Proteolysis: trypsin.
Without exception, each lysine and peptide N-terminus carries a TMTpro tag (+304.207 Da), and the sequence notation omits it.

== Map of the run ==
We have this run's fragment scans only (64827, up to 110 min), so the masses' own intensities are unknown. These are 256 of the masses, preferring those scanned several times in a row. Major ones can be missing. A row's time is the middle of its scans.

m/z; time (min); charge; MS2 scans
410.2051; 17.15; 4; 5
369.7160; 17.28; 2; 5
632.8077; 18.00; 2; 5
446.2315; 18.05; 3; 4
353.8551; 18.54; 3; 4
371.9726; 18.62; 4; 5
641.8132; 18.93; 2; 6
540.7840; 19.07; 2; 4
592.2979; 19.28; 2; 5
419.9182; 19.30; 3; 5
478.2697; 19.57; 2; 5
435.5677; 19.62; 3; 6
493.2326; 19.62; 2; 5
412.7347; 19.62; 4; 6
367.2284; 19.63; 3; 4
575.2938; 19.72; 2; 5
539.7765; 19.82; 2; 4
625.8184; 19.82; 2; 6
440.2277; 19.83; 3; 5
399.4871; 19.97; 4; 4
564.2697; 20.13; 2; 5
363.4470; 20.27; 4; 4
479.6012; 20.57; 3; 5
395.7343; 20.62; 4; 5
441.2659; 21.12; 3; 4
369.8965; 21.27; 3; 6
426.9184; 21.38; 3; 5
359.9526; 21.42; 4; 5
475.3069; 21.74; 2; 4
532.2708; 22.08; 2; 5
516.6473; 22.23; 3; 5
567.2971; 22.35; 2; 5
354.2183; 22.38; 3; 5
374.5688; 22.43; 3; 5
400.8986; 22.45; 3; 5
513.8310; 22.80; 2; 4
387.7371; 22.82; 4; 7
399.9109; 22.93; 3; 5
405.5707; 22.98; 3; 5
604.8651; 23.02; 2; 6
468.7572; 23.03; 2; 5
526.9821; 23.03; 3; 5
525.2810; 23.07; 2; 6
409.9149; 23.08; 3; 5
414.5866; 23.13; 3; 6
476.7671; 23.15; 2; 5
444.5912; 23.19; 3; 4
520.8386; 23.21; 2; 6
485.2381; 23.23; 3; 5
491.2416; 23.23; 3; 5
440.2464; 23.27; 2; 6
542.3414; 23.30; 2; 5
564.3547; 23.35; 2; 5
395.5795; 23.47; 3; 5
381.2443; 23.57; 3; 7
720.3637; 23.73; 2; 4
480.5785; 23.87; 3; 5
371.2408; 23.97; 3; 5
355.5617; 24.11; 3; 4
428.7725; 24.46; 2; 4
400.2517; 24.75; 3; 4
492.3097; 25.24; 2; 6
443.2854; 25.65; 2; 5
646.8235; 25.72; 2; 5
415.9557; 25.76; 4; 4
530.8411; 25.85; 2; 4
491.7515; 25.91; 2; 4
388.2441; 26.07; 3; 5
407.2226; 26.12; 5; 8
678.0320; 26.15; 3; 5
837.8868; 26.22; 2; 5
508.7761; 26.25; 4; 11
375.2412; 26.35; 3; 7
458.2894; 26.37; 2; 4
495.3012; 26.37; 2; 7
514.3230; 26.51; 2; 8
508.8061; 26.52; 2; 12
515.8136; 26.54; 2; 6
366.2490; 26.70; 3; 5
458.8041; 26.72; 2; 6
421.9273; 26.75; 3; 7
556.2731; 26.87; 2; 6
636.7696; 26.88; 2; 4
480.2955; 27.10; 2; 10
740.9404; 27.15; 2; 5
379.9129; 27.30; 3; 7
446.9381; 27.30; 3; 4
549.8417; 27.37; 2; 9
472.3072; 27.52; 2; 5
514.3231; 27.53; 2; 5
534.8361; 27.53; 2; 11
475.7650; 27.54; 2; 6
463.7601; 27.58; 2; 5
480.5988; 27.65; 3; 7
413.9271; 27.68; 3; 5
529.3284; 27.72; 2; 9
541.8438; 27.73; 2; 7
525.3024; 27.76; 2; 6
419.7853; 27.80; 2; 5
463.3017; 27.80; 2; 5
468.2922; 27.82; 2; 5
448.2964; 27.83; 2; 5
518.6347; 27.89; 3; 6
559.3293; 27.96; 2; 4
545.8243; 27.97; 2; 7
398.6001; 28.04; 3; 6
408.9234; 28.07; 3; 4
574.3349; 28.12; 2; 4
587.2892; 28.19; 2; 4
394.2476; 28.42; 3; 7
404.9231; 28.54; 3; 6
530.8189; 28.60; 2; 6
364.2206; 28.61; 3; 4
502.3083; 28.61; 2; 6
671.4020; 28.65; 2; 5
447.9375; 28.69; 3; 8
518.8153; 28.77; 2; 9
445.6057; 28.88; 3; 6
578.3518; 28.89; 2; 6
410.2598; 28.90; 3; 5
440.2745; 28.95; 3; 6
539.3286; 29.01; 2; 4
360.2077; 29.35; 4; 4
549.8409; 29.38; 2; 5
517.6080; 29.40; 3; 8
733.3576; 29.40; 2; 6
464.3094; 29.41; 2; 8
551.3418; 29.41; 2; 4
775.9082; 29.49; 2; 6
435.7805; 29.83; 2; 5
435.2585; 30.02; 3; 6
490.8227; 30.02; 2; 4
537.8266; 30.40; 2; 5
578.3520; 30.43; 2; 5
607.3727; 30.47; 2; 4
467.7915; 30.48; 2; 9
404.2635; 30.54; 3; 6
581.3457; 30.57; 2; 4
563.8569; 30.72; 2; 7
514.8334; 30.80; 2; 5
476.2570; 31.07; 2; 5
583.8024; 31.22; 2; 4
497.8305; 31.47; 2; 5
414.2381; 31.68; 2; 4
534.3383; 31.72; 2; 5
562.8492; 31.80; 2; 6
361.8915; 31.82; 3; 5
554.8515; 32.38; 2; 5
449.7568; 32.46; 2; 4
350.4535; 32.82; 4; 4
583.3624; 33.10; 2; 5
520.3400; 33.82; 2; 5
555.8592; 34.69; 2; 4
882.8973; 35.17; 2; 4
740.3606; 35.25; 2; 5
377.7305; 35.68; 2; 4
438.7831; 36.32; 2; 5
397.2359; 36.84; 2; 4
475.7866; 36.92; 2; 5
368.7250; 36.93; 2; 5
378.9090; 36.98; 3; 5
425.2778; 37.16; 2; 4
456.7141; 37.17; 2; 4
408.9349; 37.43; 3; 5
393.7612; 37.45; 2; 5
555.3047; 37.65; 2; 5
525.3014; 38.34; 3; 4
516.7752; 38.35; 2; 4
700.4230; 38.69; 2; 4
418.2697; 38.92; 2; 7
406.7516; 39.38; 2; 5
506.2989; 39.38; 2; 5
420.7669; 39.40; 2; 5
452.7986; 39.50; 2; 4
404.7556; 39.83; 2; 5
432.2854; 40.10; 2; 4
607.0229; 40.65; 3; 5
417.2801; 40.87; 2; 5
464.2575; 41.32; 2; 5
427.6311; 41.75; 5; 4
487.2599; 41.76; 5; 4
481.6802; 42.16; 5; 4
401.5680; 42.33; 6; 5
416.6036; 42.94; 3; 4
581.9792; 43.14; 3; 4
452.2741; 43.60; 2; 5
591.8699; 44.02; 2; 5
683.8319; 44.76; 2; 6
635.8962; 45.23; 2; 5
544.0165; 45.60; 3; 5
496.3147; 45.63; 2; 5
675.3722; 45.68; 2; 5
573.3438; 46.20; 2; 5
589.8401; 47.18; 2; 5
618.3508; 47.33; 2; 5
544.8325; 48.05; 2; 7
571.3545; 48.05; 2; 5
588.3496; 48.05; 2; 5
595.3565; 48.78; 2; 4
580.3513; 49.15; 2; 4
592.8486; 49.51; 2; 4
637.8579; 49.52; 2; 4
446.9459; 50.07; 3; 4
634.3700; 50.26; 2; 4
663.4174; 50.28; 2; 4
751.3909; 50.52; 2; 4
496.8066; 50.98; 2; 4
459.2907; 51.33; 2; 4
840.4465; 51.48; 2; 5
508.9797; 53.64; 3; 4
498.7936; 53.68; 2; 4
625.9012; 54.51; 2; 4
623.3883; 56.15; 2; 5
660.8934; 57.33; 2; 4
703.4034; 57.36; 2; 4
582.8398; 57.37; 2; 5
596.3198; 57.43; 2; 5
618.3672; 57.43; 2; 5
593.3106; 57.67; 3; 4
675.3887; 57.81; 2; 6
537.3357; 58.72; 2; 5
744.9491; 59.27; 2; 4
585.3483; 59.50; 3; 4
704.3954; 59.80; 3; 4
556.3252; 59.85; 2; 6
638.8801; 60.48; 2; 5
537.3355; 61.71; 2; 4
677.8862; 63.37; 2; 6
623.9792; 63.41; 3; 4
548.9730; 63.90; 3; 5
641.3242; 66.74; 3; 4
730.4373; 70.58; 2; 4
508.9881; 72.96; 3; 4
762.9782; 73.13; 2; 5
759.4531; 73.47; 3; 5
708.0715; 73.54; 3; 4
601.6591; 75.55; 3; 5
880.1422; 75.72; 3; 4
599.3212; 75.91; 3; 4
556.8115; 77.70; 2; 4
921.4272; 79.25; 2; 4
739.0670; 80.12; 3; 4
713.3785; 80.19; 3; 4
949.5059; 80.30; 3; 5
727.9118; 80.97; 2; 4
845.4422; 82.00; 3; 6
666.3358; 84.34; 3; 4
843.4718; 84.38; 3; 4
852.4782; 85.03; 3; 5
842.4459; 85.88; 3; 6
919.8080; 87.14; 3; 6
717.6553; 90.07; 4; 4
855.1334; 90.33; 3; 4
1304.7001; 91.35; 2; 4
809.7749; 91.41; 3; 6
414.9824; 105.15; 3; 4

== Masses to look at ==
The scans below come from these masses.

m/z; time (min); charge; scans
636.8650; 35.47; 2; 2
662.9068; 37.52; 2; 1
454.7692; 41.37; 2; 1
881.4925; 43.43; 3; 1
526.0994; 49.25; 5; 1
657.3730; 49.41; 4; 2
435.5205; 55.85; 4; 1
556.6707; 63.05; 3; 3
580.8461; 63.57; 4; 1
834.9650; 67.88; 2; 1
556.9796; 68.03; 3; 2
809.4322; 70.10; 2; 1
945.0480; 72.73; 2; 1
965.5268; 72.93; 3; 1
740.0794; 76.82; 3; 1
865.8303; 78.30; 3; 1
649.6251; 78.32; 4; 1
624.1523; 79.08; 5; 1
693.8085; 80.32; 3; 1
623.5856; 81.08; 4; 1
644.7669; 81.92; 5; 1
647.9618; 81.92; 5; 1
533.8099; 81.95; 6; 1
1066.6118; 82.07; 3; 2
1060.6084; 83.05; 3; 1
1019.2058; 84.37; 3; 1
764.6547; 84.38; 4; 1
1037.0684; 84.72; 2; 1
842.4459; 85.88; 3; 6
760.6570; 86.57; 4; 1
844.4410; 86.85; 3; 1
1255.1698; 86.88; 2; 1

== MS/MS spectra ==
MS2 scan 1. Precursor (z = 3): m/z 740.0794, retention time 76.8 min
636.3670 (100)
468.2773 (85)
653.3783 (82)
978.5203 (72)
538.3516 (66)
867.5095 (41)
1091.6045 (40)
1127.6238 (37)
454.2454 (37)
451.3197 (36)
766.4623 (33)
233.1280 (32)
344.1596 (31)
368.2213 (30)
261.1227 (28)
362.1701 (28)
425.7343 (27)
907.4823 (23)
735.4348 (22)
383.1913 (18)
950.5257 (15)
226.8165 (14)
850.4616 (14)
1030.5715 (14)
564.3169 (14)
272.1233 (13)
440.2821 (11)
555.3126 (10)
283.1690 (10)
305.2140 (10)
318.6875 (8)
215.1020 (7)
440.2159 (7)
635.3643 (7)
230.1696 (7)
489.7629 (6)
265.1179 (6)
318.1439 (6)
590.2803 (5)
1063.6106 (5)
Assignments: [(451.32, "y1 +K"), (538.35, "y2 +S"), (653.38, "y3 +D"), (766.46, "y4 +I"), (867.51, "y5 +T"), (1030.57, "y6 +Y"), (1127.62, "y7 +P"), (564.32, "y7²⁺"), (468.28, "b1 +Y"), (636.37, "b3 +PA"), (735.43, "b4 +V"), (850.46, "b5 +D"), (907.48, "b6 +G"), (978.52, "b7 +A"), (1091.60, "b8 +L"), (635.36, "y3-H2O"), (555.31, "y7-H2O²⁺"), (440.28, "a1"), (950.53, "a7"), (1063.61, "a8"), (215.10, "internal VD"), (233.13, "internal PY-CO"), (261.12, "internal PY"), (265.12, "internal YT"), (272.12, "internal VDG"), (344.16, "internal PYT-H2O"), (362.17, "internal PYT"), (383.19, "internal PAVD"), (440.22, "internal PAVDG"), (590.28, "internal PYTID"), (305.21, "tag ion")]
Peptide call: YPAVDGALPYTIDSK (confidence 0.99)

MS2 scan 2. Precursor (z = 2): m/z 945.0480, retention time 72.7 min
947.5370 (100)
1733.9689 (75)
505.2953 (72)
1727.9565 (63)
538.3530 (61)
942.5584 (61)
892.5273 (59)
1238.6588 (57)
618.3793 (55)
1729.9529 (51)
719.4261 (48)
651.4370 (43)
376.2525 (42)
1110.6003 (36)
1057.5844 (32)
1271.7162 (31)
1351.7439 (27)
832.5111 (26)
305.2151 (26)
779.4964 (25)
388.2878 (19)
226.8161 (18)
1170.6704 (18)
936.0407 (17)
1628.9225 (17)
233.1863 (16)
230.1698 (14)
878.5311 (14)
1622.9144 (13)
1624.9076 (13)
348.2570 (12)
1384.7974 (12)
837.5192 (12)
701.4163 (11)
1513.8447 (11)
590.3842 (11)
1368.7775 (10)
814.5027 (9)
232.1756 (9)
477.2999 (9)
Assignments: [(538.35, "y2 +KS"), (651.44, "y3 +L"), (779.50, "y4 +Q"), (942.56, "y5 +Y"), (1057.58, "y6 +D"), (1170.67, "y7 +L"), (1271.72, "y8 +T"), (1384.80, "y9 +I"), (1513.84, "y10 +E"), (376.25, "b1 +A"), (505.30, "b2 +E"), (618.38, "b3 +I"), (719.43, "b4 +T"), (832.51, "b5 +L"), (947.54, "b6 +D"), (1110.60, "b7 +Y"), (1238.66, "b8 +Q"), (1351.74, "b9 +L"), (892.53, "b10²⁺ +K"), (701.42, "b4-H2O"), (814.50, "b5-H2O"), (348.26, "a1"), (477.30, "a2"), (590.38, "a3"), (936.04, "p-H2O²⁺"), (837.52, "internal YQLK"), (305.22, "tag ion")]
Peptide call: AEITLDYQLKS (confidence 0.99)

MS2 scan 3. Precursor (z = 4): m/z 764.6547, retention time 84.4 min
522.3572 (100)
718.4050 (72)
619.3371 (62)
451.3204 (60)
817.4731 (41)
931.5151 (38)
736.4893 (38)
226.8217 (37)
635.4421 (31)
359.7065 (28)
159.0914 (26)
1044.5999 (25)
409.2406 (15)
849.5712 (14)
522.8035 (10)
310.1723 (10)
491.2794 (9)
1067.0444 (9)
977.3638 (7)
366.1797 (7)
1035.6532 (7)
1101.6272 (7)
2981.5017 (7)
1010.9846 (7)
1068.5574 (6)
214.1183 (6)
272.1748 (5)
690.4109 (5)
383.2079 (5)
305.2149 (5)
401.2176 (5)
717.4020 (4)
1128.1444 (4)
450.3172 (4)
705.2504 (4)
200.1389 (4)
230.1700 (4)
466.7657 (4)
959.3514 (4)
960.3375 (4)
Assignments: [(451.32, "y1 +K"), (522.36, "y2 +A"), (635.44, "y3 +L"), (736.49, "y4 +T"), (849.57, "y5 +L"), (1035.65, "y6 +W"), (491.28, "b2 +GE"), (619.34, "b3 +Q"), (718.41, "b4 +V"), (817.47, "b5 +V"), (931.52, "b6 +N"), (1044.60, "b7 +I"), (1101.63, "b8 +G"), (690.41, "a4"), (214.12, "internal VN"), (383.21, "internal WLT-H2O"), (401.22, "internal WLT"), (159.09, "imm. W"), (305.21, "tag ion")]
Peptide call: GEQVVNIGSQDM(+15.99)NDNVWLTLAK (confidence 0.99)

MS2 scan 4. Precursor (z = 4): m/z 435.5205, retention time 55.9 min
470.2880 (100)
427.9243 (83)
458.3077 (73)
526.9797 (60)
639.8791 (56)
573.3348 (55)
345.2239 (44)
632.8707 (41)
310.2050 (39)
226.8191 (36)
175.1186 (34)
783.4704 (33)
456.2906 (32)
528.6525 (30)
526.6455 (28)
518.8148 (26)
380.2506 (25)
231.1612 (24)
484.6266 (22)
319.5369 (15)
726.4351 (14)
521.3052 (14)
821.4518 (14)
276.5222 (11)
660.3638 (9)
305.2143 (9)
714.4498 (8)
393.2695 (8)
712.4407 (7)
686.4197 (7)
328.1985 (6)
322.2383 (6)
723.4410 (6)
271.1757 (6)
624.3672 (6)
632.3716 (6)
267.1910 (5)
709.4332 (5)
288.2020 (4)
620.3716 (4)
Assignments: [(175.12, "y1 +R"), (288.20, "y2 +I"), (345.22, "y3 +G"), (458.31, "y4 +L"), (573.33, "y5 +D"), (686.42, "y6 +I"), (783.47, "y7 +P"), (639.88, "y11²⁺"), (231.16, "b1²⁺ +R"), (276.52, "b4³⁺ +PIR"), (319.54, "b5³⁺ +E"), (427.92, "b8³⁺ +PID"), (726.44, "b10²⁺ +LG"), (484.63, "b10³⁺"), (271.18, "y2-NH3"), (328.20, "y3-NH3"), (470.29, "b5-NH3²⁺"), (518.81, "b6-NH3²⁺"), (632.37, "b8-H2O²⁺"), (632.87, "b8-NH3²⁺"), (305.21, "tag ion")]
Peptide call: RPIREPIDLGIR (confidence 0.95)

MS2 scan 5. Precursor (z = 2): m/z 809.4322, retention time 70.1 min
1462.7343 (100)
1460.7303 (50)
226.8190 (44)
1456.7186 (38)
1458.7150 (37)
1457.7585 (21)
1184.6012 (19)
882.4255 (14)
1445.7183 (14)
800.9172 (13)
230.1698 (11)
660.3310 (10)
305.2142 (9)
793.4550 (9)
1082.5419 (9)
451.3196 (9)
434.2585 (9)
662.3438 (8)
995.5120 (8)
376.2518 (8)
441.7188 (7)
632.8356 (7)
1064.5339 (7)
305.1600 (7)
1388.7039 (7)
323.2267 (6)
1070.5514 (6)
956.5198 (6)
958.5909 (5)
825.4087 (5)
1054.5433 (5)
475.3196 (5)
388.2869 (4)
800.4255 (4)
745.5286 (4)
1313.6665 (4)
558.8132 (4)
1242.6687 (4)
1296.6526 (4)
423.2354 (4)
Assignments: [(423.24, "y3 +TFR"), (793.46, "y7"), (956.52, "y8 +Y"), (1070.55, "y9 +N"), (1184.60, "y10 +N"), (434.26, "b1 +E"), (662.34, "b3 +NN"), (825.41, "b4 +Y"), (882.43, "b5 +G"), (995.51, "b6 +L"), (1082.54, "b7 +S"), (305.16, "y2-NH3"), (1064.53, "b7-H2O"), (1054.54, "a7"), (800.43, "p-H2O²⁺"), (800.92, "p-NH3²⁺"), (305.21, "tag ion")]
Peptide call: ENNYGLSITFR (confidence 0.99)

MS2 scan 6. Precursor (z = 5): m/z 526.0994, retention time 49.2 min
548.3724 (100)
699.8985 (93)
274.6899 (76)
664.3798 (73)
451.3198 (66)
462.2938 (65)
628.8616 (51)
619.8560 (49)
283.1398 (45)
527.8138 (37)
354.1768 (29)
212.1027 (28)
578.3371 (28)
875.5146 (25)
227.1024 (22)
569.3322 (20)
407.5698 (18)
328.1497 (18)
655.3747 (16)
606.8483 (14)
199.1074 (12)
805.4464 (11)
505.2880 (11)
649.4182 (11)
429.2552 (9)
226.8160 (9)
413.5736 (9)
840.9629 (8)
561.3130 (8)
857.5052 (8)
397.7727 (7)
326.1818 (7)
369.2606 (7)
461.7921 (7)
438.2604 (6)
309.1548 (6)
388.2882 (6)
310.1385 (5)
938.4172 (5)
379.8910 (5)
Assignments: [(451.32, "y1 +K"), (548.37, "y2 +P"), (274.69, "y2²⁺"), (649.42, "y3 +T"), (875.51, "y5 +PE"), (438.26, "y5²⁺"), (369.26, "b1²⁺ +K"), (397.77, "b2²⁺ +G"), (462.29, "b3²⁺ +E"), (527.81, "b4²⁺ +M"), (578.34, "b5²⁺ +T"), (628.86, "b6²⁺ +T"), (664.38, "b7²⁺ +A"), (699.90, "b8²⁺ +A"), (805.45, "b10²⁺ +PN"), (840.96, "b11²⁺ +A"), (857.51, "y5-H2O"), (429.26, "y5-H2O²⁺"), (569.33, "b5-H2O²⁺"), (619.86, "b6-H2O²⁺"), (655.37, "b7-H2O²⁺"), (199.11, "internal TP"), (212.10, "internal PN"), (227.10, "internal PE"), (283.14, "internal APN"), (310.14, "internal PET-H2O"), (328.15, "internal PET"), (354.18, "internal AAPN")]
Peptide call: KGEMTTAAPNAAPETPK (confidence 0.99)

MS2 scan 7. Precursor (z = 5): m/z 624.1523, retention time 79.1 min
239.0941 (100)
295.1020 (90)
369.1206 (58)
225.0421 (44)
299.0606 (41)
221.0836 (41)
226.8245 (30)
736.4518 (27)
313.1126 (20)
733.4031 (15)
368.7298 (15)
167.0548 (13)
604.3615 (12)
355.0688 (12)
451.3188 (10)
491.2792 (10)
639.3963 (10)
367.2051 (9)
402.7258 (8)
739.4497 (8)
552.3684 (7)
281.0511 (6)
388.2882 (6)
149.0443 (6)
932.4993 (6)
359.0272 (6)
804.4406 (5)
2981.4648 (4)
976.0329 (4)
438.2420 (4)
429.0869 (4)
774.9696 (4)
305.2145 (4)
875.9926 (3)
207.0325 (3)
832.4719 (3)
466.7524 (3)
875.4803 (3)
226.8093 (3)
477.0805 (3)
Assignments: [(451.32, "y1 +K"), (552.37, "y2 +T"), (639.40, "y3 +S"), (736.45, "y4 +P"), (368.73, "y4²⁺"), (491.28, "b2 +DA"), (604.36, "b3 +L"), (733.40, "b4 +E"), (804.44, "b5 +A"), (875.48, "b6 +A"), (932.50, "b7 +G"), (739.45, "b9²⁺ +LK"), (774.97, "b10²⁺ +A"), (832.47, "b11²⁺ +D"), (875.99, "b12²⁺ +S"), (976.03, "b14²⁺ +AE"), (305.21, "tag ion")]
Peptide call: DALEAAGLKADSAEVSMIPSTK (confidence 0.99)

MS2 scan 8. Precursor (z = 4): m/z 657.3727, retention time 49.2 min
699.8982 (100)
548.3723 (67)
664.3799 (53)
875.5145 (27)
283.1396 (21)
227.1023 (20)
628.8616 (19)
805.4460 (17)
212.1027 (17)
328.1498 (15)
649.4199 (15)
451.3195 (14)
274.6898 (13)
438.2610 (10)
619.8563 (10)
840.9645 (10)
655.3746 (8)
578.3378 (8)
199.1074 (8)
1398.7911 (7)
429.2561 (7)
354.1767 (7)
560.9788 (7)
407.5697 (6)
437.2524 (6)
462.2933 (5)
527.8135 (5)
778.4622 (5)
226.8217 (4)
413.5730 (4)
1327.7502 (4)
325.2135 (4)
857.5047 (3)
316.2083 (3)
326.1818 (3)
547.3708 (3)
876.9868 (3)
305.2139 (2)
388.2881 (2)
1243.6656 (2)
Same neutral mass as scan 6, at another charge and at about the same time. Shared peaks include that scan's b10²⁺, b11²⁺, y1, y2, y2²⁺, y3, y5 and y5²⁺.
Assignments: [(451.32, "y1 +K"), (548.37, "y2 +P"), (274.69, "y2²⁺"), (649.42, "y3 +T"), (325.21, "y3²⁺"), (778.46, "y4 +E"), (875.51, "y5 +P"), (438.26, "y5²⁺"), (462.29, "b3²⁺ +KGE"), (527.81, "b4²⁺ +M"), (578.34, "b5²⁺ +T"), (628.86, "b6²⁺ +T"), (1327.75, "b7 +A"), (664.38, "b7²⁺"), (1398.79, "b8 +A"), (699.90, "b8²⁺"), (805.45, "b10²⁺ +PN"), (840.96, "b11²⁺ +A"), (316.21, "y3-H2O²⁺"), (857.50, "y5-H2O"), (429.26, "y5-H2O²⁺"), (619.86, "b6-H2O²⁺"), (655.37, "b7-H2O²⁺"), (199.11, "internal TP"), (212.10, "internal PN"), (227.10, "internal PE"), (283.14, "internal APN"), (328.15, "internal PET"), (354.18, "internal AAPN"), (305.21, "tag ion")]
Peptide call: KGEMTTAAPNAAPETPK (confidence 0.99)

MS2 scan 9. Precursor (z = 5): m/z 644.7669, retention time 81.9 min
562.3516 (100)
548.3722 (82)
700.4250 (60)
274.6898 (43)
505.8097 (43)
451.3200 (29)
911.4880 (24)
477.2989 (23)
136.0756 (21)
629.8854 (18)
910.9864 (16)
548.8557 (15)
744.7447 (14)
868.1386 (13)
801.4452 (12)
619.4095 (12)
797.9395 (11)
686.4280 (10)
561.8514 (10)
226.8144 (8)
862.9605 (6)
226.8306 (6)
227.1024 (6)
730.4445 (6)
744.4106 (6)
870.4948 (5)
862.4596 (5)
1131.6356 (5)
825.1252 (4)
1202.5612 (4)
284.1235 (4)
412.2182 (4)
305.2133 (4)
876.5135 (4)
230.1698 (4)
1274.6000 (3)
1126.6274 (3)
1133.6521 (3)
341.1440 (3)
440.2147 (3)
Assignments: [(451.32, "y1 +K"), (548.37, "y2 +P"), (274.69, "y2²⁺"), (619.41, "y3 +A"), (876.51, "y6 +GAE"), (797.94, "y13²⁺"), (862.46, "y14²⁺ +E"), (910.99, "y15²⁺ +P"), (477.30, "b3²⁺ +TKD"), (505.81, "b4²⁺ +G"), (562.35, "b5²⁺ +I"), (700.43, "b7²⁺ +YL"), (870.49, "b11²⁺"), (730.44, "y4-H2O"), (227.10, "internal PE"), (284.12, "internal PEG"), (341.14, "internal PEGG"), (440.21, "internal PEGGV"), (136.08, "imm. Y"), (305.21, "tag ion"), (862.96, "y14²⁺ iso1"), (911.49, "y15²⁺ iso1")]
Peptide call: TKDGIYLPEGGVIQEIGAEAPK + a sodium ion in place of a proton (+21.982 Da) (site open) (confidence 0.90)

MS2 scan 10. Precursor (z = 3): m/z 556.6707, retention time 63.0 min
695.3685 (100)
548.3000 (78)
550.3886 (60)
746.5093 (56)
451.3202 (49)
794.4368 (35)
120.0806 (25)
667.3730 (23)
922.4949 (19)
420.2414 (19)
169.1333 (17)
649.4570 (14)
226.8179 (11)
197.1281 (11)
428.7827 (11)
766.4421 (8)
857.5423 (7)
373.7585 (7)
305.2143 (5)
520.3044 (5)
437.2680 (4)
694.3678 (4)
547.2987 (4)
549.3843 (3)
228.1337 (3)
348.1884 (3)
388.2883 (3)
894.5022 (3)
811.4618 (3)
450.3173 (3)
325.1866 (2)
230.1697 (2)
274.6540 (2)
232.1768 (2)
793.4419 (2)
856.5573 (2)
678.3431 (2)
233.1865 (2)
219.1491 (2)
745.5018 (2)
Assignments: [(451.32, "y1 +K"), (550.39, "y2 +V"), (649.46, "y3 +V"), (746.51, "y4 +P"), (373.76, "y4²⁺"), (420.24, "b1 +D"), (548.30, "b2 +Q"), (695.37, "b3 +F"), (794.44, "b4 +V"), (922.49, "b5 +Q"), (857.54, "y5-NH3"), (678.34, "b3-NH3"), (520.30, "a2"), (667.37, "a3"), (766.44, "a4"), (894.50, "a5"), (169.13, "internal PV-CO"), (197.13, "internal PV"), (228.13, "internal VQ"), (325.19, "internal VQP"), (120.08, "imm. F"), (305.21, "tag ion")]
Peptide call: DQFVQPVVK (confidence 0.99)

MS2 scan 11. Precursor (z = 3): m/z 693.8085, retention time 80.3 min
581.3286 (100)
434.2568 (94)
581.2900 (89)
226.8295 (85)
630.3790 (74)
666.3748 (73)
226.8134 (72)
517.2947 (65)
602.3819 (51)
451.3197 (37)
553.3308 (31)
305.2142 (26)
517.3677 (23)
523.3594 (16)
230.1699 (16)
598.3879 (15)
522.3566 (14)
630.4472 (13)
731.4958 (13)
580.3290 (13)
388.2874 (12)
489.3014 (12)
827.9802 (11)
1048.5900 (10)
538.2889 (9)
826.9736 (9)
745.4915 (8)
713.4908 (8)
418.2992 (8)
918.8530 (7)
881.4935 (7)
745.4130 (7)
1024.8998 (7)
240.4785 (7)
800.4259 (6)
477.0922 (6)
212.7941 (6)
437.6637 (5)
Assignments: nothing assigned
Peptide call: no peptide assigned

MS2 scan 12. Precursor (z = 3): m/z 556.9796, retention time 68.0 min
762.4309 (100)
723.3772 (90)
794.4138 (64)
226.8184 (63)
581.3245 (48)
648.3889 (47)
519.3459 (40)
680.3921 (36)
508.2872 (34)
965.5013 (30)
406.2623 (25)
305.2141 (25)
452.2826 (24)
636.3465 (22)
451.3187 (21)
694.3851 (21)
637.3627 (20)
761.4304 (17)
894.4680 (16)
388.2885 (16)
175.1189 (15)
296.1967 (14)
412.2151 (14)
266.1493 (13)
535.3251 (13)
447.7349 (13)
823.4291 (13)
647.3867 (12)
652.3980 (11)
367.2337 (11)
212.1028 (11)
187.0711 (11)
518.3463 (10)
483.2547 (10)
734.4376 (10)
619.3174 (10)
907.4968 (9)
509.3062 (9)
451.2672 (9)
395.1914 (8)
Assignments: [(175.12, "y1 +R"), (451.27, "y3 +YI"), (508.29, "y4 +G"), (636.35, "y5 +Q"), (723.38, "y6 +S"), (794.41, "y7 +A"), (907.50, "y8 +L"), (406.26, "b1 +T"), (519.35, "b2 +L"), (648.39, "b3 +E"), (762.43, "b4 +N"), (619.32, "y5-NH3"), (734.44, "a4"), (305.21, "tag ion")]
Peptide call: TLENLASQGYIR (confidence 0.99)

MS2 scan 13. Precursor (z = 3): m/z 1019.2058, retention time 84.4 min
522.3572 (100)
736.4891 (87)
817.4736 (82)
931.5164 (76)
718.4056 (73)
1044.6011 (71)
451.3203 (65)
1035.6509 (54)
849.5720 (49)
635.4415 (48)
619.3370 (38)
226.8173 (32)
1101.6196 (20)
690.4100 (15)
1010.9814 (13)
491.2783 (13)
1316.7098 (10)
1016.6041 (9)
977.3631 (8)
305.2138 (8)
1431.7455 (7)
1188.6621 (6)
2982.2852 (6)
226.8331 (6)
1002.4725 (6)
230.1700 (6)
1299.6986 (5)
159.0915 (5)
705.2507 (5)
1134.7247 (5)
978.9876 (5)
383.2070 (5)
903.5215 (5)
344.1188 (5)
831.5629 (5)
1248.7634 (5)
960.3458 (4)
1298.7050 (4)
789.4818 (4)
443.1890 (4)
The same neutral mass as scan 3, at another charge and at about the same time. The peaks in common include scan 3's b7, b8, y1, y2, y3, y4, y5 and y6.
Assignments: [(451.32, "y1 +K"), (522.36, "y2 +A"), (635.44, "y3 +L"), (736.49, "y4 +T"), (849.57, "y5 +L"), (1035.65, "y6 +W"), (1134.72, "y7 +V"), (1248.76, "y8 +N"), (491.28, "b2 +GE"), (619.34, "b3 +Q"), (718.41, "b4 +V"), (817.47, "b5 +V"), (931.52, "b6 +N"), (1044.60, "b7 +I"), (1101.62, "b8 +G"), (1188.66, "b9 +S"), (1316.71, "b10 +Q"), (1431.75, "b11 +D"), (831.56, "y5-H2O"), (1298.71, "b10-H2O"), (690.41, "a4"), (789.48, "a5"), (903.52, "a6"), (1016.60, "a7"), (344.12, "internal NDN"), (443.19, "internal NDNV"), (159.09, "imm. W"), (305.21, "tag ion"), (1299.70, "b10-H2O iso1")]
Peptide call: GEQVVNIGSQDM(+15.99)NDNVWLTLAK (confidence 0.99)

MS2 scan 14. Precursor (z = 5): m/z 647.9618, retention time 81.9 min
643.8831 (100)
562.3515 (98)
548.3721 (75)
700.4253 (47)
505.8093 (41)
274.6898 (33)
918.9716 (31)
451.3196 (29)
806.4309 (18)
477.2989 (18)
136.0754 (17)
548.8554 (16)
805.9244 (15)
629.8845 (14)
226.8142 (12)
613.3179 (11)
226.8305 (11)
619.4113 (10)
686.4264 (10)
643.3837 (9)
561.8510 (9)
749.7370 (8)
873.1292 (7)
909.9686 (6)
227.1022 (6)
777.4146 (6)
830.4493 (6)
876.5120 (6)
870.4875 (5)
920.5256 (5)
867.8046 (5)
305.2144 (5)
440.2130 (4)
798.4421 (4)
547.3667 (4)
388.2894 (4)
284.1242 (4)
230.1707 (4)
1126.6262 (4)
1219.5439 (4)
Relative to scan 9, this peptide measures about 15.97 Da heavier. Shared peaks include that scan's b5²⁺, b7²⁺, b11²⁺, y1, y2, y2²⁺, y3 and y6. Shifted by that mass, divided by the ion's charge: scan 9's y13²⁺ to 805.92, y15²⁺ to 918.97.
Assignments: [(451.32, "y1 +K"), (548.37, "y2 +P"), (274.69, "y2²⁺"), (619.41, "y3 +A"), (876.51, "y6 +GAE"), (777.41, "y12²⁺"), (805.92, "y13²⁺ +G"), (918.97, "y15²⁺ +PE"), (477.30, "b3²⁺ +TKD"), (505.81, "b4²⁺ +G"), (562.35, "b5²⁺ +I"), (643.88, "b6²⁺ +Y"), (700.43, "b7²⁺ +L"), (870.49, "b11²⁺"), (909.97, "y15-H2O²⁺"), (227.10, "internal PE"), (284.12, "internal PEG"), (440.21, "internal PEGGV"), (136.08, "imm. Y"), (305.21, "tag ion"), (806.43, "y13²⁺ iso1")]
Peptide call: TKDGIYLPEGGVIQEIGAEAPK with a potassium ion in place of a proton (+37.956 Da) (unlocalised) (confidence 0.90)

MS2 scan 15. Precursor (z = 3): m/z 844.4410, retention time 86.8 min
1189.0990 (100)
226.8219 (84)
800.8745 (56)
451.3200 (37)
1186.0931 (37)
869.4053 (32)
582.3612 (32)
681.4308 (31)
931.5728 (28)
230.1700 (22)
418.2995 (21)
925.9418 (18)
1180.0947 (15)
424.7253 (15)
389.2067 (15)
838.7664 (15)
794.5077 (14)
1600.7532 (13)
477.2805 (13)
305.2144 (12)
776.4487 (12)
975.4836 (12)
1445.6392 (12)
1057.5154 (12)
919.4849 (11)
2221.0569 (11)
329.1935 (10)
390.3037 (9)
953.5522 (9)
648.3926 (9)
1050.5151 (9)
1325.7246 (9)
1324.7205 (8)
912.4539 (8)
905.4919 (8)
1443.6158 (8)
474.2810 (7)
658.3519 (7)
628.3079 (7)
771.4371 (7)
Assignments: [(451.32, "y1 +K"), (582.36, "y2 +M"), (681.43, "y3 +V"), (794.51, "y4 +L"), (931.57, "y5 +H"), (1057.52, "y15²⁺"), (418.30, "b1 +I"), (648.39, "b3 +TE"), (776.45, "b4 +Q"), (905.49, "b5 +E"), (1600.75, "b11"), (869.41, "b12²⁺ +H"), (925.94, "b13²⁺ +L"), (975.48, "b14²⁺ +V"), (390.30, "a1"), (838.77, "p-NH3³⁺"), (305.21, "tag ion")]
Peptide call: ITEQEAQEMVDHLVMK plus a sodium ion in place of a proton (+21.982 Da), site not determined (confidence 0.90)

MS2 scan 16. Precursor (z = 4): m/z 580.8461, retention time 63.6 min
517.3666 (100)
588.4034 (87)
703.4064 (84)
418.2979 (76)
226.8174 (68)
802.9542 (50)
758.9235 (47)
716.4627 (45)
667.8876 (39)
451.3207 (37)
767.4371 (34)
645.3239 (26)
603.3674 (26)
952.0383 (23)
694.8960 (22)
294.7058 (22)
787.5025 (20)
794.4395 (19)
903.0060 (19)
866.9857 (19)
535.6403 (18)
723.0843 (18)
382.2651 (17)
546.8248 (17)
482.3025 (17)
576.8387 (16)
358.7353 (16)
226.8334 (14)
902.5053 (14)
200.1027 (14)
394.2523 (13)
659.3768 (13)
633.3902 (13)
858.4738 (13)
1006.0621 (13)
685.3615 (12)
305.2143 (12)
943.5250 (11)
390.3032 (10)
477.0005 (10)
Assignments: [(382.27, "y3²⁺ +RKR"), (482.30, "y5²⁺ +AE"), (546.82, "y6²⁺ +E"), (603.37, "y7²⁺ +I"), (667.89, "y8²⁺ +E"), (703.41, "y9²⁺ +A"), (767.44, "y10²⁺ +Q"), (802.95, "y11²⁺ +A"), (535.64, "y11³⁺"), (866.99, "y12²⁺ +Q"), (902.51, "y13²⁺ +A"), (952.04, "y14²⁺ +V"), (418.30, "b1 +I"), (517.37, "b2 +V"), (588.40, "b3 +A"), (716.46, "b4 +Q"), (787.50, "b5 +A"), (659.38, "y8-NH3²⁺"), (694.90, "y9-NH3²⁺"), (758.92, "y10-NH3²⁺"), (794.44, "y11-NH3²⁺"), (858.47, "y12-NH3²⁺"), (943.53, "y14-NH3²⁺"), (390.30, "a1"), (200.10, "internal AQ"), (305.21, "tag ion"), (903.01, "y13²⁺ iso1")]
Peptide call: IVAQAQAEIEAERKR (confidence 0.99)

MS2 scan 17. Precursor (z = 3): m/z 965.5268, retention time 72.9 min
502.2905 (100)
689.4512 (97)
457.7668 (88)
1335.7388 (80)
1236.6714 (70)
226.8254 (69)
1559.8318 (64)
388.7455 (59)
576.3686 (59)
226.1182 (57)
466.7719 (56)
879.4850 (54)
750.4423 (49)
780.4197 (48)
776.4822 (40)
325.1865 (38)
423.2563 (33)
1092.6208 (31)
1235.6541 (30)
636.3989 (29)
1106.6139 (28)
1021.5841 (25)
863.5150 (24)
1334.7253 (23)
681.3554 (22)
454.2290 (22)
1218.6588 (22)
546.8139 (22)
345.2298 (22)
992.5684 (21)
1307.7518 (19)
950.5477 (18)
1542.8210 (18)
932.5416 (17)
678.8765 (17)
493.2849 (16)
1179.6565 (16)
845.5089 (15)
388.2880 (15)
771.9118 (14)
Assignments: [(636.40, "y3 +KGQ"), (750.44, "y4 +N"), (879.49, "y5 +E"), (992.57, "y6 +L"), (1106.61, "y7 +N"), (1235.65, "y8 +E"), (1334.73, "y9 +V"), (1559.83, "y11 +PQ"), (780.42, "y11²⁺"), (576.37, "b3 +TGL"), (689.45, "b4 +L"), (776.48, "b5 +S"), (863.52, "b6 +S"), (950.55, "b7 +S"), (1021.58, "b8 +A"), (1092.62, "b9 +A"), (1179.66, "b10 +S"), (1236.67, "b11 +G"), (1335.74, "b12 +V"), (771.91, "y11-NH3²⁺"), (845.51, "b6-H2O"), (932.54, "b7-H2O"), (1218.66, "b11-H2O"), (1307.75, "a12"), (226.12, "internal PQ"), (325.19, "internal VPQ"), (454.23, "internal PQVE"), (681.36, "internal PQVENL")]
Peptide call: TGLLSSSAASGVPQVENLENKGQ (confidence 0.99)

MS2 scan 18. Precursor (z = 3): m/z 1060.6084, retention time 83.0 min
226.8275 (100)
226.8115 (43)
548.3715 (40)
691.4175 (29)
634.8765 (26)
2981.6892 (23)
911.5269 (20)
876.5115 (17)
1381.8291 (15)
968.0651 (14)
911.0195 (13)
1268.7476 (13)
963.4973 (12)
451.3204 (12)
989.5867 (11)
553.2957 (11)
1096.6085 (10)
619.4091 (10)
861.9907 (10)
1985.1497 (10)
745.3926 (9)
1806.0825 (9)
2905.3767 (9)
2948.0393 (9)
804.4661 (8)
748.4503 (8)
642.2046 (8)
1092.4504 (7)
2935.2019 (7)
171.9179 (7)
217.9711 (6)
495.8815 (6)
Assignments: [(451.32, "y1 +K"), (548.37, "y2 +P"), (619.41, "y3 +A"), (748.45, "y4 +E"), (876.51, "y6 +GA"), (989.59, "y7 +I"), (1268.75, "b6"), (634.88, "b6²⁺"), (1381.83, "b7 +L"), (691.42, "b7²⁺"), (804.47, "b9²⁺ +PE"), (911.02, "b12²⁺ +GGV"), (553.30, "internal PEGGVI"), (911.53, "b12²⁺ iso1")]
Peptide call: TKD(-18.01)GIYLPEGGVIQEIGAEAPK (confidence 0.20) or T(-18.01)KDGIYLPEGGVIQEIGAEAPK (confidence 0.20)
The doubt is over which residue is modified.

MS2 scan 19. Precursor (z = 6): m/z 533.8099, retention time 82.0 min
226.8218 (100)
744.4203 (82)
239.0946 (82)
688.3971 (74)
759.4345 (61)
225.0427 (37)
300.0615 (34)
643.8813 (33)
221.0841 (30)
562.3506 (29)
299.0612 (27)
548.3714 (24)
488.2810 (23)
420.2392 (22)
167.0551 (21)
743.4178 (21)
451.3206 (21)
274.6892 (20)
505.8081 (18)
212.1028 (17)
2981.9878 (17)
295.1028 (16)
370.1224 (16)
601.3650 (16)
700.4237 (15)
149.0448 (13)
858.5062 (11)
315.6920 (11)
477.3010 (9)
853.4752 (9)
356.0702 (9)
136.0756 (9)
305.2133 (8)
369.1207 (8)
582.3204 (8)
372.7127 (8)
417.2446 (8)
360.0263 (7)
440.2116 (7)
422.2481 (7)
Against scan 9, this peptide measures about 21.98 Da lighter. Shared peaks include scan 9's b3²⁺, b4²⁺, b5²⁺, b7²⁺, y1, y2 and y2²⁺.
Assignments: [(451.32, "y1 +K"), (548.37, "y2 +P"), (274.69, "y2²⁺"), (477.30, "b3²⁺ +TKD"), (505.81, "b4²⁺ +G"), (562.35, "b5²⁺ +I"), (643.88, "b6²⁺ +Y"), (700.42, "b7²⁺ +L"), (858.51, "y6-H2O"), (136.08, "imm. Y"), (305.21, "tag ion")]
Peptide call: TKDGIYLPEGGVIQEIGAEAPK (confidence 0.90)
Looks chimeric with: DLPNVASLAELR, charge 3, m/z 534.64; its peaks: y3 417.24, y4 488.28, y5 601.37, y6 688.40, b4 744.42, y7 759.43

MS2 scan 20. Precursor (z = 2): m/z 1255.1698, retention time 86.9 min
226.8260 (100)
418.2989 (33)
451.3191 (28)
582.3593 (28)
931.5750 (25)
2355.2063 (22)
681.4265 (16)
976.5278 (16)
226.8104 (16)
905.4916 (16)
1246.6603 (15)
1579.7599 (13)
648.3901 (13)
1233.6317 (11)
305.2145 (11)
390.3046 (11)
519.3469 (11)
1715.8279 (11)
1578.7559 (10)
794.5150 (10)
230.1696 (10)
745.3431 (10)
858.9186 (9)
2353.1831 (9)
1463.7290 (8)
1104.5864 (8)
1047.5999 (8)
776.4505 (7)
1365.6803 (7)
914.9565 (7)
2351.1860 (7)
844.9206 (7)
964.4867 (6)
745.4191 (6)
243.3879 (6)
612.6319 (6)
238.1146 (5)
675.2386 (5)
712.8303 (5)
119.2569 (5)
Against scan 15, the neutral mass is about 21.98 Da lighter. The peaks in common include scan 15's b3, b4, b5, y1, y2, y3, y4 and y5. Shifted by that mass, divided by the ion's charge: scan 15's b11 to 1578.76, b13²⁺ to 914.96, b14²⁺ to 964.49.
Assignments: [(451.32, "y1 +K"), (582.36, "y2 +M"), (681.43, "y3 +V"), (794.52, "y4 +L"), (931.58, "y5 +H"), (418.30, "b1 +I"), (519.35, "b2 +T"), (648.39, "b3 +E"), (776.45, "b4 +Q"), (905.49, "b5 +E"), (976.53, "b6 +A"), (1104.59, "b7 +Q"), (1233.63, "b8 +E"), (1463.73, "b10 +MV"), (1578.76, "b11 +D"), (1715.83, "b12 +H"), (914.96, "b13²⁺ +L"), (964.49, "b14²⁺ +V"), (390.30, "a1"), (1246.66, "p-NH3²⁺"), (305.21, "tag ion"), (1579.76, "b11 iso1")]
Peptide call: ITEQEAQEMVDHLVMK (confidence 0.99)

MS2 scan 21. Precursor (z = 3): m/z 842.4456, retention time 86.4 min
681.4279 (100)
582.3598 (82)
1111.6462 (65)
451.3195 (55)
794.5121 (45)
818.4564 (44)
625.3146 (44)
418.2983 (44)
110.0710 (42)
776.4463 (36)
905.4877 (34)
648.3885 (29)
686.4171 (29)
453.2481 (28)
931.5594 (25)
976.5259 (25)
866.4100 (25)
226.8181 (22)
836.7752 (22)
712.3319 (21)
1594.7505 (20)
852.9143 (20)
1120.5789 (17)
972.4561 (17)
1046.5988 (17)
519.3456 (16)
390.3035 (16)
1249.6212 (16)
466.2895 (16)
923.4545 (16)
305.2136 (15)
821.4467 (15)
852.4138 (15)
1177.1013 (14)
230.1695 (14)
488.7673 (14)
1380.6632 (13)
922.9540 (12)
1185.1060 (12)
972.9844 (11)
Compared with scan 20, the neutral mass is about 15.99 Da heavier. The peaks in common include that scan's b3, b4, b5, b6, y1, y2, y3 and y4. Moved by the same mass, divided by the ion's charge: scan 20's b11 to 1594.75, b13²⁺ to 922.95.
Assignments: [(451.32, "y1 +K"), (582.36, "y2 +M"), (681.43, "y3 +V"), (794.51, "y4 +L"), (466.29, "y5²⁺ +H"), (1046.60, "y6 +D"), (418.30, "b1 +I"), (519.35, "b2 +T"), (648.39, "b3 +E"), (776.45, "b4 +Q"), (905.49, "b5 +E"), (976.53, "b6 +A"), (1380.66, "b9 +QEM(+15.99)"), (1594.75, "b11 +VD"), (866.41, "b12²⁺ +H"), (922.95, "b13²⁺ +L"), (390.30, "a1"), (836.78, "p-NH3³⁺"), (110.07, "imm. H"), (305.21, "tag ion"), (923.45, "b13²⁺ iso1")]
Peptide call: ITEQEAQEM(+15.99)VDHLVMK (confidence 0.99)

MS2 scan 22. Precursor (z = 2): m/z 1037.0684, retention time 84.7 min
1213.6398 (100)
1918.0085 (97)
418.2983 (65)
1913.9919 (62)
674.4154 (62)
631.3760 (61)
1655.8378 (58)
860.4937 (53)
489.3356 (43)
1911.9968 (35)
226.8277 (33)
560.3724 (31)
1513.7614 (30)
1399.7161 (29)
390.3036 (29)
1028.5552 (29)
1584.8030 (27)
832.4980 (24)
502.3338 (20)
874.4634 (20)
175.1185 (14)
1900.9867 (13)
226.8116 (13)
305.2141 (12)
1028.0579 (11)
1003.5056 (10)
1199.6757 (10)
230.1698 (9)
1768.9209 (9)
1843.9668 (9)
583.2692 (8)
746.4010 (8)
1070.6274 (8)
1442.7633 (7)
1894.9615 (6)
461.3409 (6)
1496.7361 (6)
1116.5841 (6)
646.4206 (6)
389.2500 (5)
Assignments: [(175.12, "y1 +R"), (389.25, "y3 +LT"), (502.33, "y4 +L"), (631.38, "y5 +E"), (746.40, "y6 +D"), (874.46, "y7 +Q"), (1003.51, "y8 +E"), (1116.58, "y9 +L"), (1213.64, "y10 +P"), (1399.72, "y11 +W"), (1513.76, "y12 +N"), (1584.80, "y13 +A"), (1655.84, "y14 +A"), (418.30, "b1 +L"), (489.34, "b2 +A"), (560.37, "b3 +A"), (674.42, "b4 +N"), (860.49, "b5 +W"), (1070.63, "b7 +PL"), (1199.68, "b8 +E"), (1442.76, "b10 +QD"), (1496.74, "y12-NH3"), (390.30, "a1"), (461.34, "a2"), (646.42, "a4"), (832.50, "a5"), (1028.06, "p-H2O²⁺"), (1028.56, "p-NH3²⁺"), (583.27, "internal PLEQD"), (305.21, "tag ion")]
Peptide call: LAANWPLEQDELLTR (confidence 0.99)

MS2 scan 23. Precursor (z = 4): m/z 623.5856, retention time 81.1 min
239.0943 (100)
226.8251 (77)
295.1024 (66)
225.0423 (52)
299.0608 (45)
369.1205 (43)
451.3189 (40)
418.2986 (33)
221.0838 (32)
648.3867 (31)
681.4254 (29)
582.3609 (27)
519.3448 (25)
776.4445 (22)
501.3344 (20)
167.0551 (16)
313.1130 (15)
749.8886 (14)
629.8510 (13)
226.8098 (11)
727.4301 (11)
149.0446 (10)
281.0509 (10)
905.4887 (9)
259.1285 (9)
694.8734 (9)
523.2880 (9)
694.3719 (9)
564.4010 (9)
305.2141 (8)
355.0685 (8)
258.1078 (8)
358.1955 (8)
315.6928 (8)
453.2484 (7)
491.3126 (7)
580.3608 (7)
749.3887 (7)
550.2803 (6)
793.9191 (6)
Compared with scan 20, this peptide measures about 18.01 Da lighter. Shared peaks include that scan's b1, b2, b3, b4, b5, y1, y2 and y3.
Assignments: [(451.32, "y1 +K"), (582.36, "y2 +M"), (681.43, "y3 +V"), (629.85, "y8²⁺"), (694.37, "y9²⁺ +E"), (793.92, "y11²⁺ +AQ"), (418.30, "b1 +I"), (519.34, "b2 +T"), (648.39, "b3 +E"), (776.44, "b4 +Q"), (905.49, "b5 +E"), (749.39, "y10-H2O²⁺"), (749.89, "y10-NH3²⁺"), (501.33, "b2-H2O"), (305.21, "tag ion"), (694.87, "y9²⁺ iso1")]
Peptide call: ITEQEAQEMVD(-18.01)HLVMK (confidence 0.80)

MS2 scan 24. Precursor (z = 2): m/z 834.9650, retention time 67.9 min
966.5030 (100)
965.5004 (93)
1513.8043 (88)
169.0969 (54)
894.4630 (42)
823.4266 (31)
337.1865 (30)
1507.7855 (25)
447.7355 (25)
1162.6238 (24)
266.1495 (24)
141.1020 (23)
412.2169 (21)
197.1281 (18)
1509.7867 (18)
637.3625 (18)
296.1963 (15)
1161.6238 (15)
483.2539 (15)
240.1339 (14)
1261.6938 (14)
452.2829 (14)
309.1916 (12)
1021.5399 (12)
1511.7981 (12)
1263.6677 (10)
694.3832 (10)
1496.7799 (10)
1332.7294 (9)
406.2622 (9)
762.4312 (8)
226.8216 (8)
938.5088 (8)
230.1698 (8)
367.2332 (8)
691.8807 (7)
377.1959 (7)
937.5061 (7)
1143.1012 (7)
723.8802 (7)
Assignments: [(1021.54, "y9"), (1263.67, "y11 +LE"), (406.26, "b1 +T"), (762.43, "b4 +LEN")]
Peptide call: TLENLASQGYIR (confidence 0.90)

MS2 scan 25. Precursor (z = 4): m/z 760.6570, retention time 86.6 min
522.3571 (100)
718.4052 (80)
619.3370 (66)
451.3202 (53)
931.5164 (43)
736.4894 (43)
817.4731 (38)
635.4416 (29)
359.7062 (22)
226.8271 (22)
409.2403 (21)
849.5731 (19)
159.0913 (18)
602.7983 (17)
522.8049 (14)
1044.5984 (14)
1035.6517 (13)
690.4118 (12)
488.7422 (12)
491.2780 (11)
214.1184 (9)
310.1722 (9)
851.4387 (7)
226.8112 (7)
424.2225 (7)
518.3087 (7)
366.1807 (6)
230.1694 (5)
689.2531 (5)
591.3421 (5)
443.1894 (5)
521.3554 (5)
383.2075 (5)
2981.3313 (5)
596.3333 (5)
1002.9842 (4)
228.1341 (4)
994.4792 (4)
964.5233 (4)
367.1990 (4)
Compared with scan 3, this peptide measures about 15.99 Da lighter. Shared peaks include that scan's b6, b7, y1, y2, y3, y4, y5 and y6.
Assignments: [(451.32, "y1 +K"), (522.36, "y2 +A"), (635.44, "y3 +L"), (736.49, "y4 +T"), (849.57, "y5 +L"), (1035.65, "y6 +W"), (491.28, "b2 +GE"), (619.34, "b3 +Q"), (718.41, "b4 +V"), (817.47, "b5 +V"), (931.52, "b6 +N"), (1044.60, "b7 +I"), (591.34, "a3"), (690.41, "a4"), (214.12, "internal VN"), (228.13, "internal QV"), (443.19, "internal NDNV"), (159.09, "imm. W")]
Peptide call: GEQVVNIGSQDMNDNVWLTLAK (confidence 0.99)

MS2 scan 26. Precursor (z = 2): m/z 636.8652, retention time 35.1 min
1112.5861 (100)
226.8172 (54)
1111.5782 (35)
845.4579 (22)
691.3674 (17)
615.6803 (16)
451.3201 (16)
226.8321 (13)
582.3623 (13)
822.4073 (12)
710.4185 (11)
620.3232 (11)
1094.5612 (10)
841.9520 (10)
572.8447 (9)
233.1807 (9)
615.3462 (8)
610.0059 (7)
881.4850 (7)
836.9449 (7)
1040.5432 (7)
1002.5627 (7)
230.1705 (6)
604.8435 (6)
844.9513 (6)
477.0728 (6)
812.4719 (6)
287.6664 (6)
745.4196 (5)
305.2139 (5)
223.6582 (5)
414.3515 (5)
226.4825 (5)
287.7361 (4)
Assignments: [(451.32, "y1 +K"), (582.36, "y2 +M"), (710.42, "y4 +GA"), (881.49, "y6 +GN"), (620.32, "b4"), (691.37, "b5 +A"), (822.41, "b6 +M"), (305.21, "tag ion")]
Peptide call: SGNGAMK (confidence 0.98)

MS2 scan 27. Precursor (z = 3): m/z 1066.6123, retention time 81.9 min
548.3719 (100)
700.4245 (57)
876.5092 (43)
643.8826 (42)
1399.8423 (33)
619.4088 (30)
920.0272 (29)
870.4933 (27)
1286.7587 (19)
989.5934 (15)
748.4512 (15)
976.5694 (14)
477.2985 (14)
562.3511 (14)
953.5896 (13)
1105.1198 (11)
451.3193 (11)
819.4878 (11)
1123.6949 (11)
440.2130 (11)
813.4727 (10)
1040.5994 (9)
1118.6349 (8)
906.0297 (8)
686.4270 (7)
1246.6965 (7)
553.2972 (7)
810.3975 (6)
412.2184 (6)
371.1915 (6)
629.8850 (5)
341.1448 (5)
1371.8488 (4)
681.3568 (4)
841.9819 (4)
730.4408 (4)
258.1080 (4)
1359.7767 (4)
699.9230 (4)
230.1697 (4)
Same neutral mass as scan 19, in a different charge state and at about the same time. Shared peaks include that scan's b3²⁺, b5²⁺, b6²⁺, b7²⁺, y1 and y2.
Assignments: [(451.32, "y1 +K"), (548.37, "y2 +P"), (619.41, "y3 +A"), (748.45, "y4 +E"), (819.49, "y5 +A"), (876.51, "y6 +G"), (989.59, "y7 +I"), (1118.63, "y8 +E"), (1246.70, "y9 +Q"), (1359.78, "y10 +I"), (953.59, "b3 +TKD"), (477.30, "b3²⁺"), (1123.69, "b5 +GI"), (562.35, "b5²⁺"), (1286.76, "b6 +Y"), (643.88, "b6²⁺"), (1399.84, "b7 +L"), (700.42, "b7²⁺"), (813.47, "b9²⁺ +PE"), (841.98, "b10²⁺ +G"), (870.49, "b11²⁺ +G"), (920.03, "b12²⁺ +V"), (976.57, "b13²⁺ +I"), (1040.60, "b14²⁺ +Q"), (1105.12, "b15²⁺ +E"), (730.44, "y4-H2O"), (1371.85, "a7"), (258.11, "internal QE"), (341.14, "internal PEGG"), (371.19, "internal IQE"), (440.21, "internal PEGGV"), (553.30, "internal PEGGVI")]
Peptide call: TKDGIYLPEGGVIQEIGAEAPK (confidence 0.99)

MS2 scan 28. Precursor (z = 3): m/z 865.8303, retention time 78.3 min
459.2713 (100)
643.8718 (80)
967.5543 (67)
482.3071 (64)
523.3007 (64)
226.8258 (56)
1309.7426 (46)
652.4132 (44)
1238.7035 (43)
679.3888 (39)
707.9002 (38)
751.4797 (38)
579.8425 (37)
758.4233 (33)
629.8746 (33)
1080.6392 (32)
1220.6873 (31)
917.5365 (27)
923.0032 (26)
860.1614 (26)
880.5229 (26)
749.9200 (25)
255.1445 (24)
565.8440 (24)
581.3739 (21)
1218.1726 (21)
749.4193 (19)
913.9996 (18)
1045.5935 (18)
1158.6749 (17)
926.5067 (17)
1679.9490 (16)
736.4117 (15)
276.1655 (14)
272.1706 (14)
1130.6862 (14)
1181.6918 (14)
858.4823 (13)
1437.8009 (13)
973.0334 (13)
Assignments: [(272.17, "y2 +PR"), (482.31, "y4 +PL"), (581.37, "y5 +V"), (652.41, "y6 +A"), (751.48, "y7 +V"), (880.52, "y8 +E"), (967.55, "y9 +S"), (1080.64, "y10 +L"), (1181.69, "y11 +T"), (1238.70, "y12 +G"), (1309.74, "y13 +A"), (1437.80, "y14 +Q"), (917.54, "b5"), (459.27, "b5²⁺"), (1045.59, "b6 +Q"), (523.30, "b6²⁺"), (1158.67, "b7 +L"), (579.84, "b7²⁺"), (643.87, "b8²⁺ +Q"), (679.39, "b9²⁺ +A"), (707.90, "b10²⁺ +G"), (758.42, "b11²⁺ +T"), (858.48, "b13²⁺ +LS"), (923.00, "b14²⁺ +E"), (255.14, "y2-NH3"), (1220.69, "y12-H2O"), (749.42, "b11-H2O²⁺"), (914.00, "b14-H2O²⁺"), (1130.69, "a7"), (860.16, "p-NH3³⁺"), (749.92, "b11-H2O²⁺ iso1")]
Peptide call: RVIEDQLQAGTLSEVAVPLPR (confidence 0.99)

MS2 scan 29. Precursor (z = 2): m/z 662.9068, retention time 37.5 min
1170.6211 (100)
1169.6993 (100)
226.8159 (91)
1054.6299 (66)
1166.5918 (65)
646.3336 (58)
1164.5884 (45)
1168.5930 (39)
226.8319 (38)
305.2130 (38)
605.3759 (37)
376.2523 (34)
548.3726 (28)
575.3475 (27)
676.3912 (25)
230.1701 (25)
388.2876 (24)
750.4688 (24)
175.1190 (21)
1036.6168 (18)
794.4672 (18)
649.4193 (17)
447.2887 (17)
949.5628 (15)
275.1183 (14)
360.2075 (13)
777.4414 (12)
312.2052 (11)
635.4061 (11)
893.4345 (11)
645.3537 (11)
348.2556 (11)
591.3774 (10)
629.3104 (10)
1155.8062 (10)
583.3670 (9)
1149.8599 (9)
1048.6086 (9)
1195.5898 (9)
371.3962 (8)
Assignments: [(548.37, "y2 +KP"), (649.42, "y3 +T"), (750.47, "y4 +T"), (949.56, "y6 +AQ"), (376.25, "b1 +A"), (447.29, "b2 +A"), (575.35, "b3 +Q"), (676.39, "b4 +T"), (777.44, "b5 +T"), (605.38, "b6²⁺ +K"), (348.26, "a1"), (635.41, "internal TTK"), (305.21, "tag ion")]
Peptide call: AAQTTKP (confidence 0.99)

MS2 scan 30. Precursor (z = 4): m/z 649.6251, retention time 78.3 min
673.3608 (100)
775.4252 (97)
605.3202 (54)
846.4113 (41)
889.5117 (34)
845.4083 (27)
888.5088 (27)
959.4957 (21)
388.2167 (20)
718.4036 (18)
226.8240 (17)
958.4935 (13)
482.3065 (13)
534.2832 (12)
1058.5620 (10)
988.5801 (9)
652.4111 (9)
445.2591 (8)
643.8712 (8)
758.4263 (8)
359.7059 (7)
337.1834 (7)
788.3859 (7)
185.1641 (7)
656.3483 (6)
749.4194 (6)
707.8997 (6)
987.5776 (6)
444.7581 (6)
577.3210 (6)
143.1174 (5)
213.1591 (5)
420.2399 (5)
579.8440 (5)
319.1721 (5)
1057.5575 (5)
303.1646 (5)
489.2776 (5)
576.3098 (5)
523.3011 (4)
The same neutral mass as scan 28, at another charge and at about the same time. Shared peaks include scan 28's b6²⁺, b7²⁺, b8²⁺, b10²⁺, b11²⁺, y4 and y6.
Assignments: [(482.31, "y4"), (652.41, "y6 +AV"), (523.30, "b6²⁺"), (579.84, "b7²⁺ +L"), (643.87, "b8²⁺ +Q"), (707.90, "b10²⁺ +AG"), (758.43, "b11²⁺ +T"), (749.42, "b11-H2O²⁺")]
Peptide call: RVIEDQLQAGTLSEVAVPLPR (confidence 0.90)

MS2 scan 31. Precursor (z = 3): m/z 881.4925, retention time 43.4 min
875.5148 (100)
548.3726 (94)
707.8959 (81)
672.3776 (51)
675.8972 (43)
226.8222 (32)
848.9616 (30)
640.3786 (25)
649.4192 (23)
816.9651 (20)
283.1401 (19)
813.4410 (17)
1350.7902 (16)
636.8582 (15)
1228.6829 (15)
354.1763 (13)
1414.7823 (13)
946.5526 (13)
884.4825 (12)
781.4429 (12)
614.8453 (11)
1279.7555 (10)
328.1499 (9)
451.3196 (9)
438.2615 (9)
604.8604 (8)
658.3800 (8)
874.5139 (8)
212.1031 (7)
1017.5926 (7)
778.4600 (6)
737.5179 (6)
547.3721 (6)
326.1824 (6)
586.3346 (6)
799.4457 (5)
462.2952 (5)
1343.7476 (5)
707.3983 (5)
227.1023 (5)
Against scan 8, the neutral mass is about 15.99 Da heavier. Recurring here: scan 8's b3²⁺, y1, y2, y3, y4, y5 and y5²⁺. Moved by the same mass, divided by the ion's charge: that scan's b5²⁺ to 586.33, b6²⁺ to 636.86, b7 to 1343.75, b7²⁺ to 672.38, b8 to 1414.78.
Assignments: [(451.32, "y1 +K"), (548.37, "y2 +P"), (649.42, "y3 +T"), (778.46, "y4 +E"), (875.51, "y5 +P"), (438.26, "y5²⁺"), (946.55, "y6 +A"), (1017.59, "y7 +A"), (1228.68, "y9 +PN"), (614.85, "y9²⁺"), (737.52, "b1 +K"), (462.30, "b3²⁺ +GE"), (586.33, "b5²⁺ +M(+15.99)T"), (636.86, "b6²⁺ +T"), (1343.75, "b7 +A"), (672.38, "b7²⁺"), (1414.78, "b8 +A"), (707.90, "b8²⁺"), (813.44, "b10²⁺ +PN"), (848.96, "b11²⁺ +A"), (884.48, "b12²⁺ +A"), (1279.76, "b7-CH4SO"), (1350.79, "b8-CH4SO"), (212.10, "internal PN"), (227.10, "internal PE"), (283.14, "internal APN"), (328.15, "internal PET"), (354.18, "internal AAPN")]
Peptide call: KGEM(+15.99)TTAAPNAAPETPK (confidence 0.99)

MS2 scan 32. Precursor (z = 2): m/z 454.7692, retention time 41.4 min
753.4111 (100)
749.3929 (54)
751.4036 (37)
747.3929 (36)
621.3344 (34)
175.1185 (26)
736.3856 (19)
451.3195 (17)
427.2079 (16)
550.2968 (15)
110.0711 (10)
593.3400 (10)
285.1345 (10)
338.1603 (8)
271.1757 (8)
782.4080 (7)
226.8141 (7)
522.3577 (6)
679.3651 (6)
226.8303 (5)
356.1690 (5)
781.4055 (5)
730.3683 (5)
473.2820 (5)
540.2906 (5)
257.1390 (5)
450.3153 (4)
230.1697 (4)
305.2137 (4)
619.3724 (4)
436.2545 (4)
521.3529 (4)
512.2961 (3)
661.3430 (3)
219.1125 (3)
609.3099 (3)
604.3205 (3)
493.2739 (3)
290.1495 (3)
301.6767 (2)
Assignments: nothing assigned
Peptide call: no confident match

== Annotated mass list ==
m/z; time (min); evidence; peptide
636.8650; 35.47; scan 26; SGNGAMK
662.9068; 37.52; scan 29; AAQTTKP
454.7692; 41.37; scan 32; unknown
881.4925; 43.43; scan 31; KGEM(+15.99)TTAAPNAAPETPK
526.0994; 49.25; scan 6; KGEMTTAAPNAAPETPK
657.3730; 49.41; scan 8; KGEMTTAAPNAAPETPK
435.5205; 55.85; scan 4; RPIREPIDLGIR
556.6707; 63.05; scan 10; DQFVQPVVK
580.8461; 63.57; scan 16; IVAQAQAEIEAERKR
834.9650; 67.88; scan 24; TLENLASQGYIR
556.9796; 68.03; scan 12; TLENLASQGYIR
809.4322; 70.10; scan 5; ENNYGLSITFR
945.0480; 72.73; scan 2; AEITLDYQLKS
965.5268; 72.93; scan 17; TGLLSSSAASGVPQVENLENKGQ
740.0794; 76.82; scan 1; YPAVDGALPYTIDSK
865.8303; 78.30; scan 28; RVIEDQLQAGTLSEVAVPLPR
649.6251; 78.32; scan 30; RVIEDQLQAGTLSEVAVPLPR
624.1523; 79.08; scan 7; DALEAAGLKADSAEVSMIPSTK
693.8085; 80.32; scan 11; unknown
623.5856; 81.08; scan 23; ITEQEAQEMVD(-18.01)HLVMK (uncertain)
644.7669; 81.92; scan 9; TKDGIYLPEGGVIQEIGAEAPK, carrying a sodium ion in place of a proton (+21.982 Da) at an undetermined site
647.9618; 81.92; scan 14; TKDGIYLPEGGVIQEIGAEAPK with a potassium ion in place of a proton (+37.956 Da); the site is not settled
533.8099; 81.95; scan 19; TKDGIYLPEGGVIQEIGAEAPK
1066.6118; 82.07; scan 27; TKDGIYLPEGGVIQEIGAEAPK
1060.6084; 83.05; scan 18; TKD(-18.01)GIYLPEGGVIQEIGAEAPK (only a guess)
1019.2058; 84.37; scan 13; GEQVVNIGSQDM(+15.99)NDNVWLTLAK
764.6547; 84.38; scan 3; GEQVVNIGSQDM(+15.99)NDNVWLTLAK
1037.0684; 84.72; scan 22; LAANWPLEQDELLTR
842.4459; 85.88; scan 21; ITEQEAQEM(+15.99)VDHLVMK
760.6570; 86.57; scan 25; GEQVVNIGSQDMNDNVWLTLAK
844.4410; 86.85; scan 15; ITEQEAQEMVDHLVMK, carrying a sodium ion in place of a proton (+21.982 Da) at an undetermined site
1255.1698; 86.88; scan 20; ITEQEAQEMVDHLVMK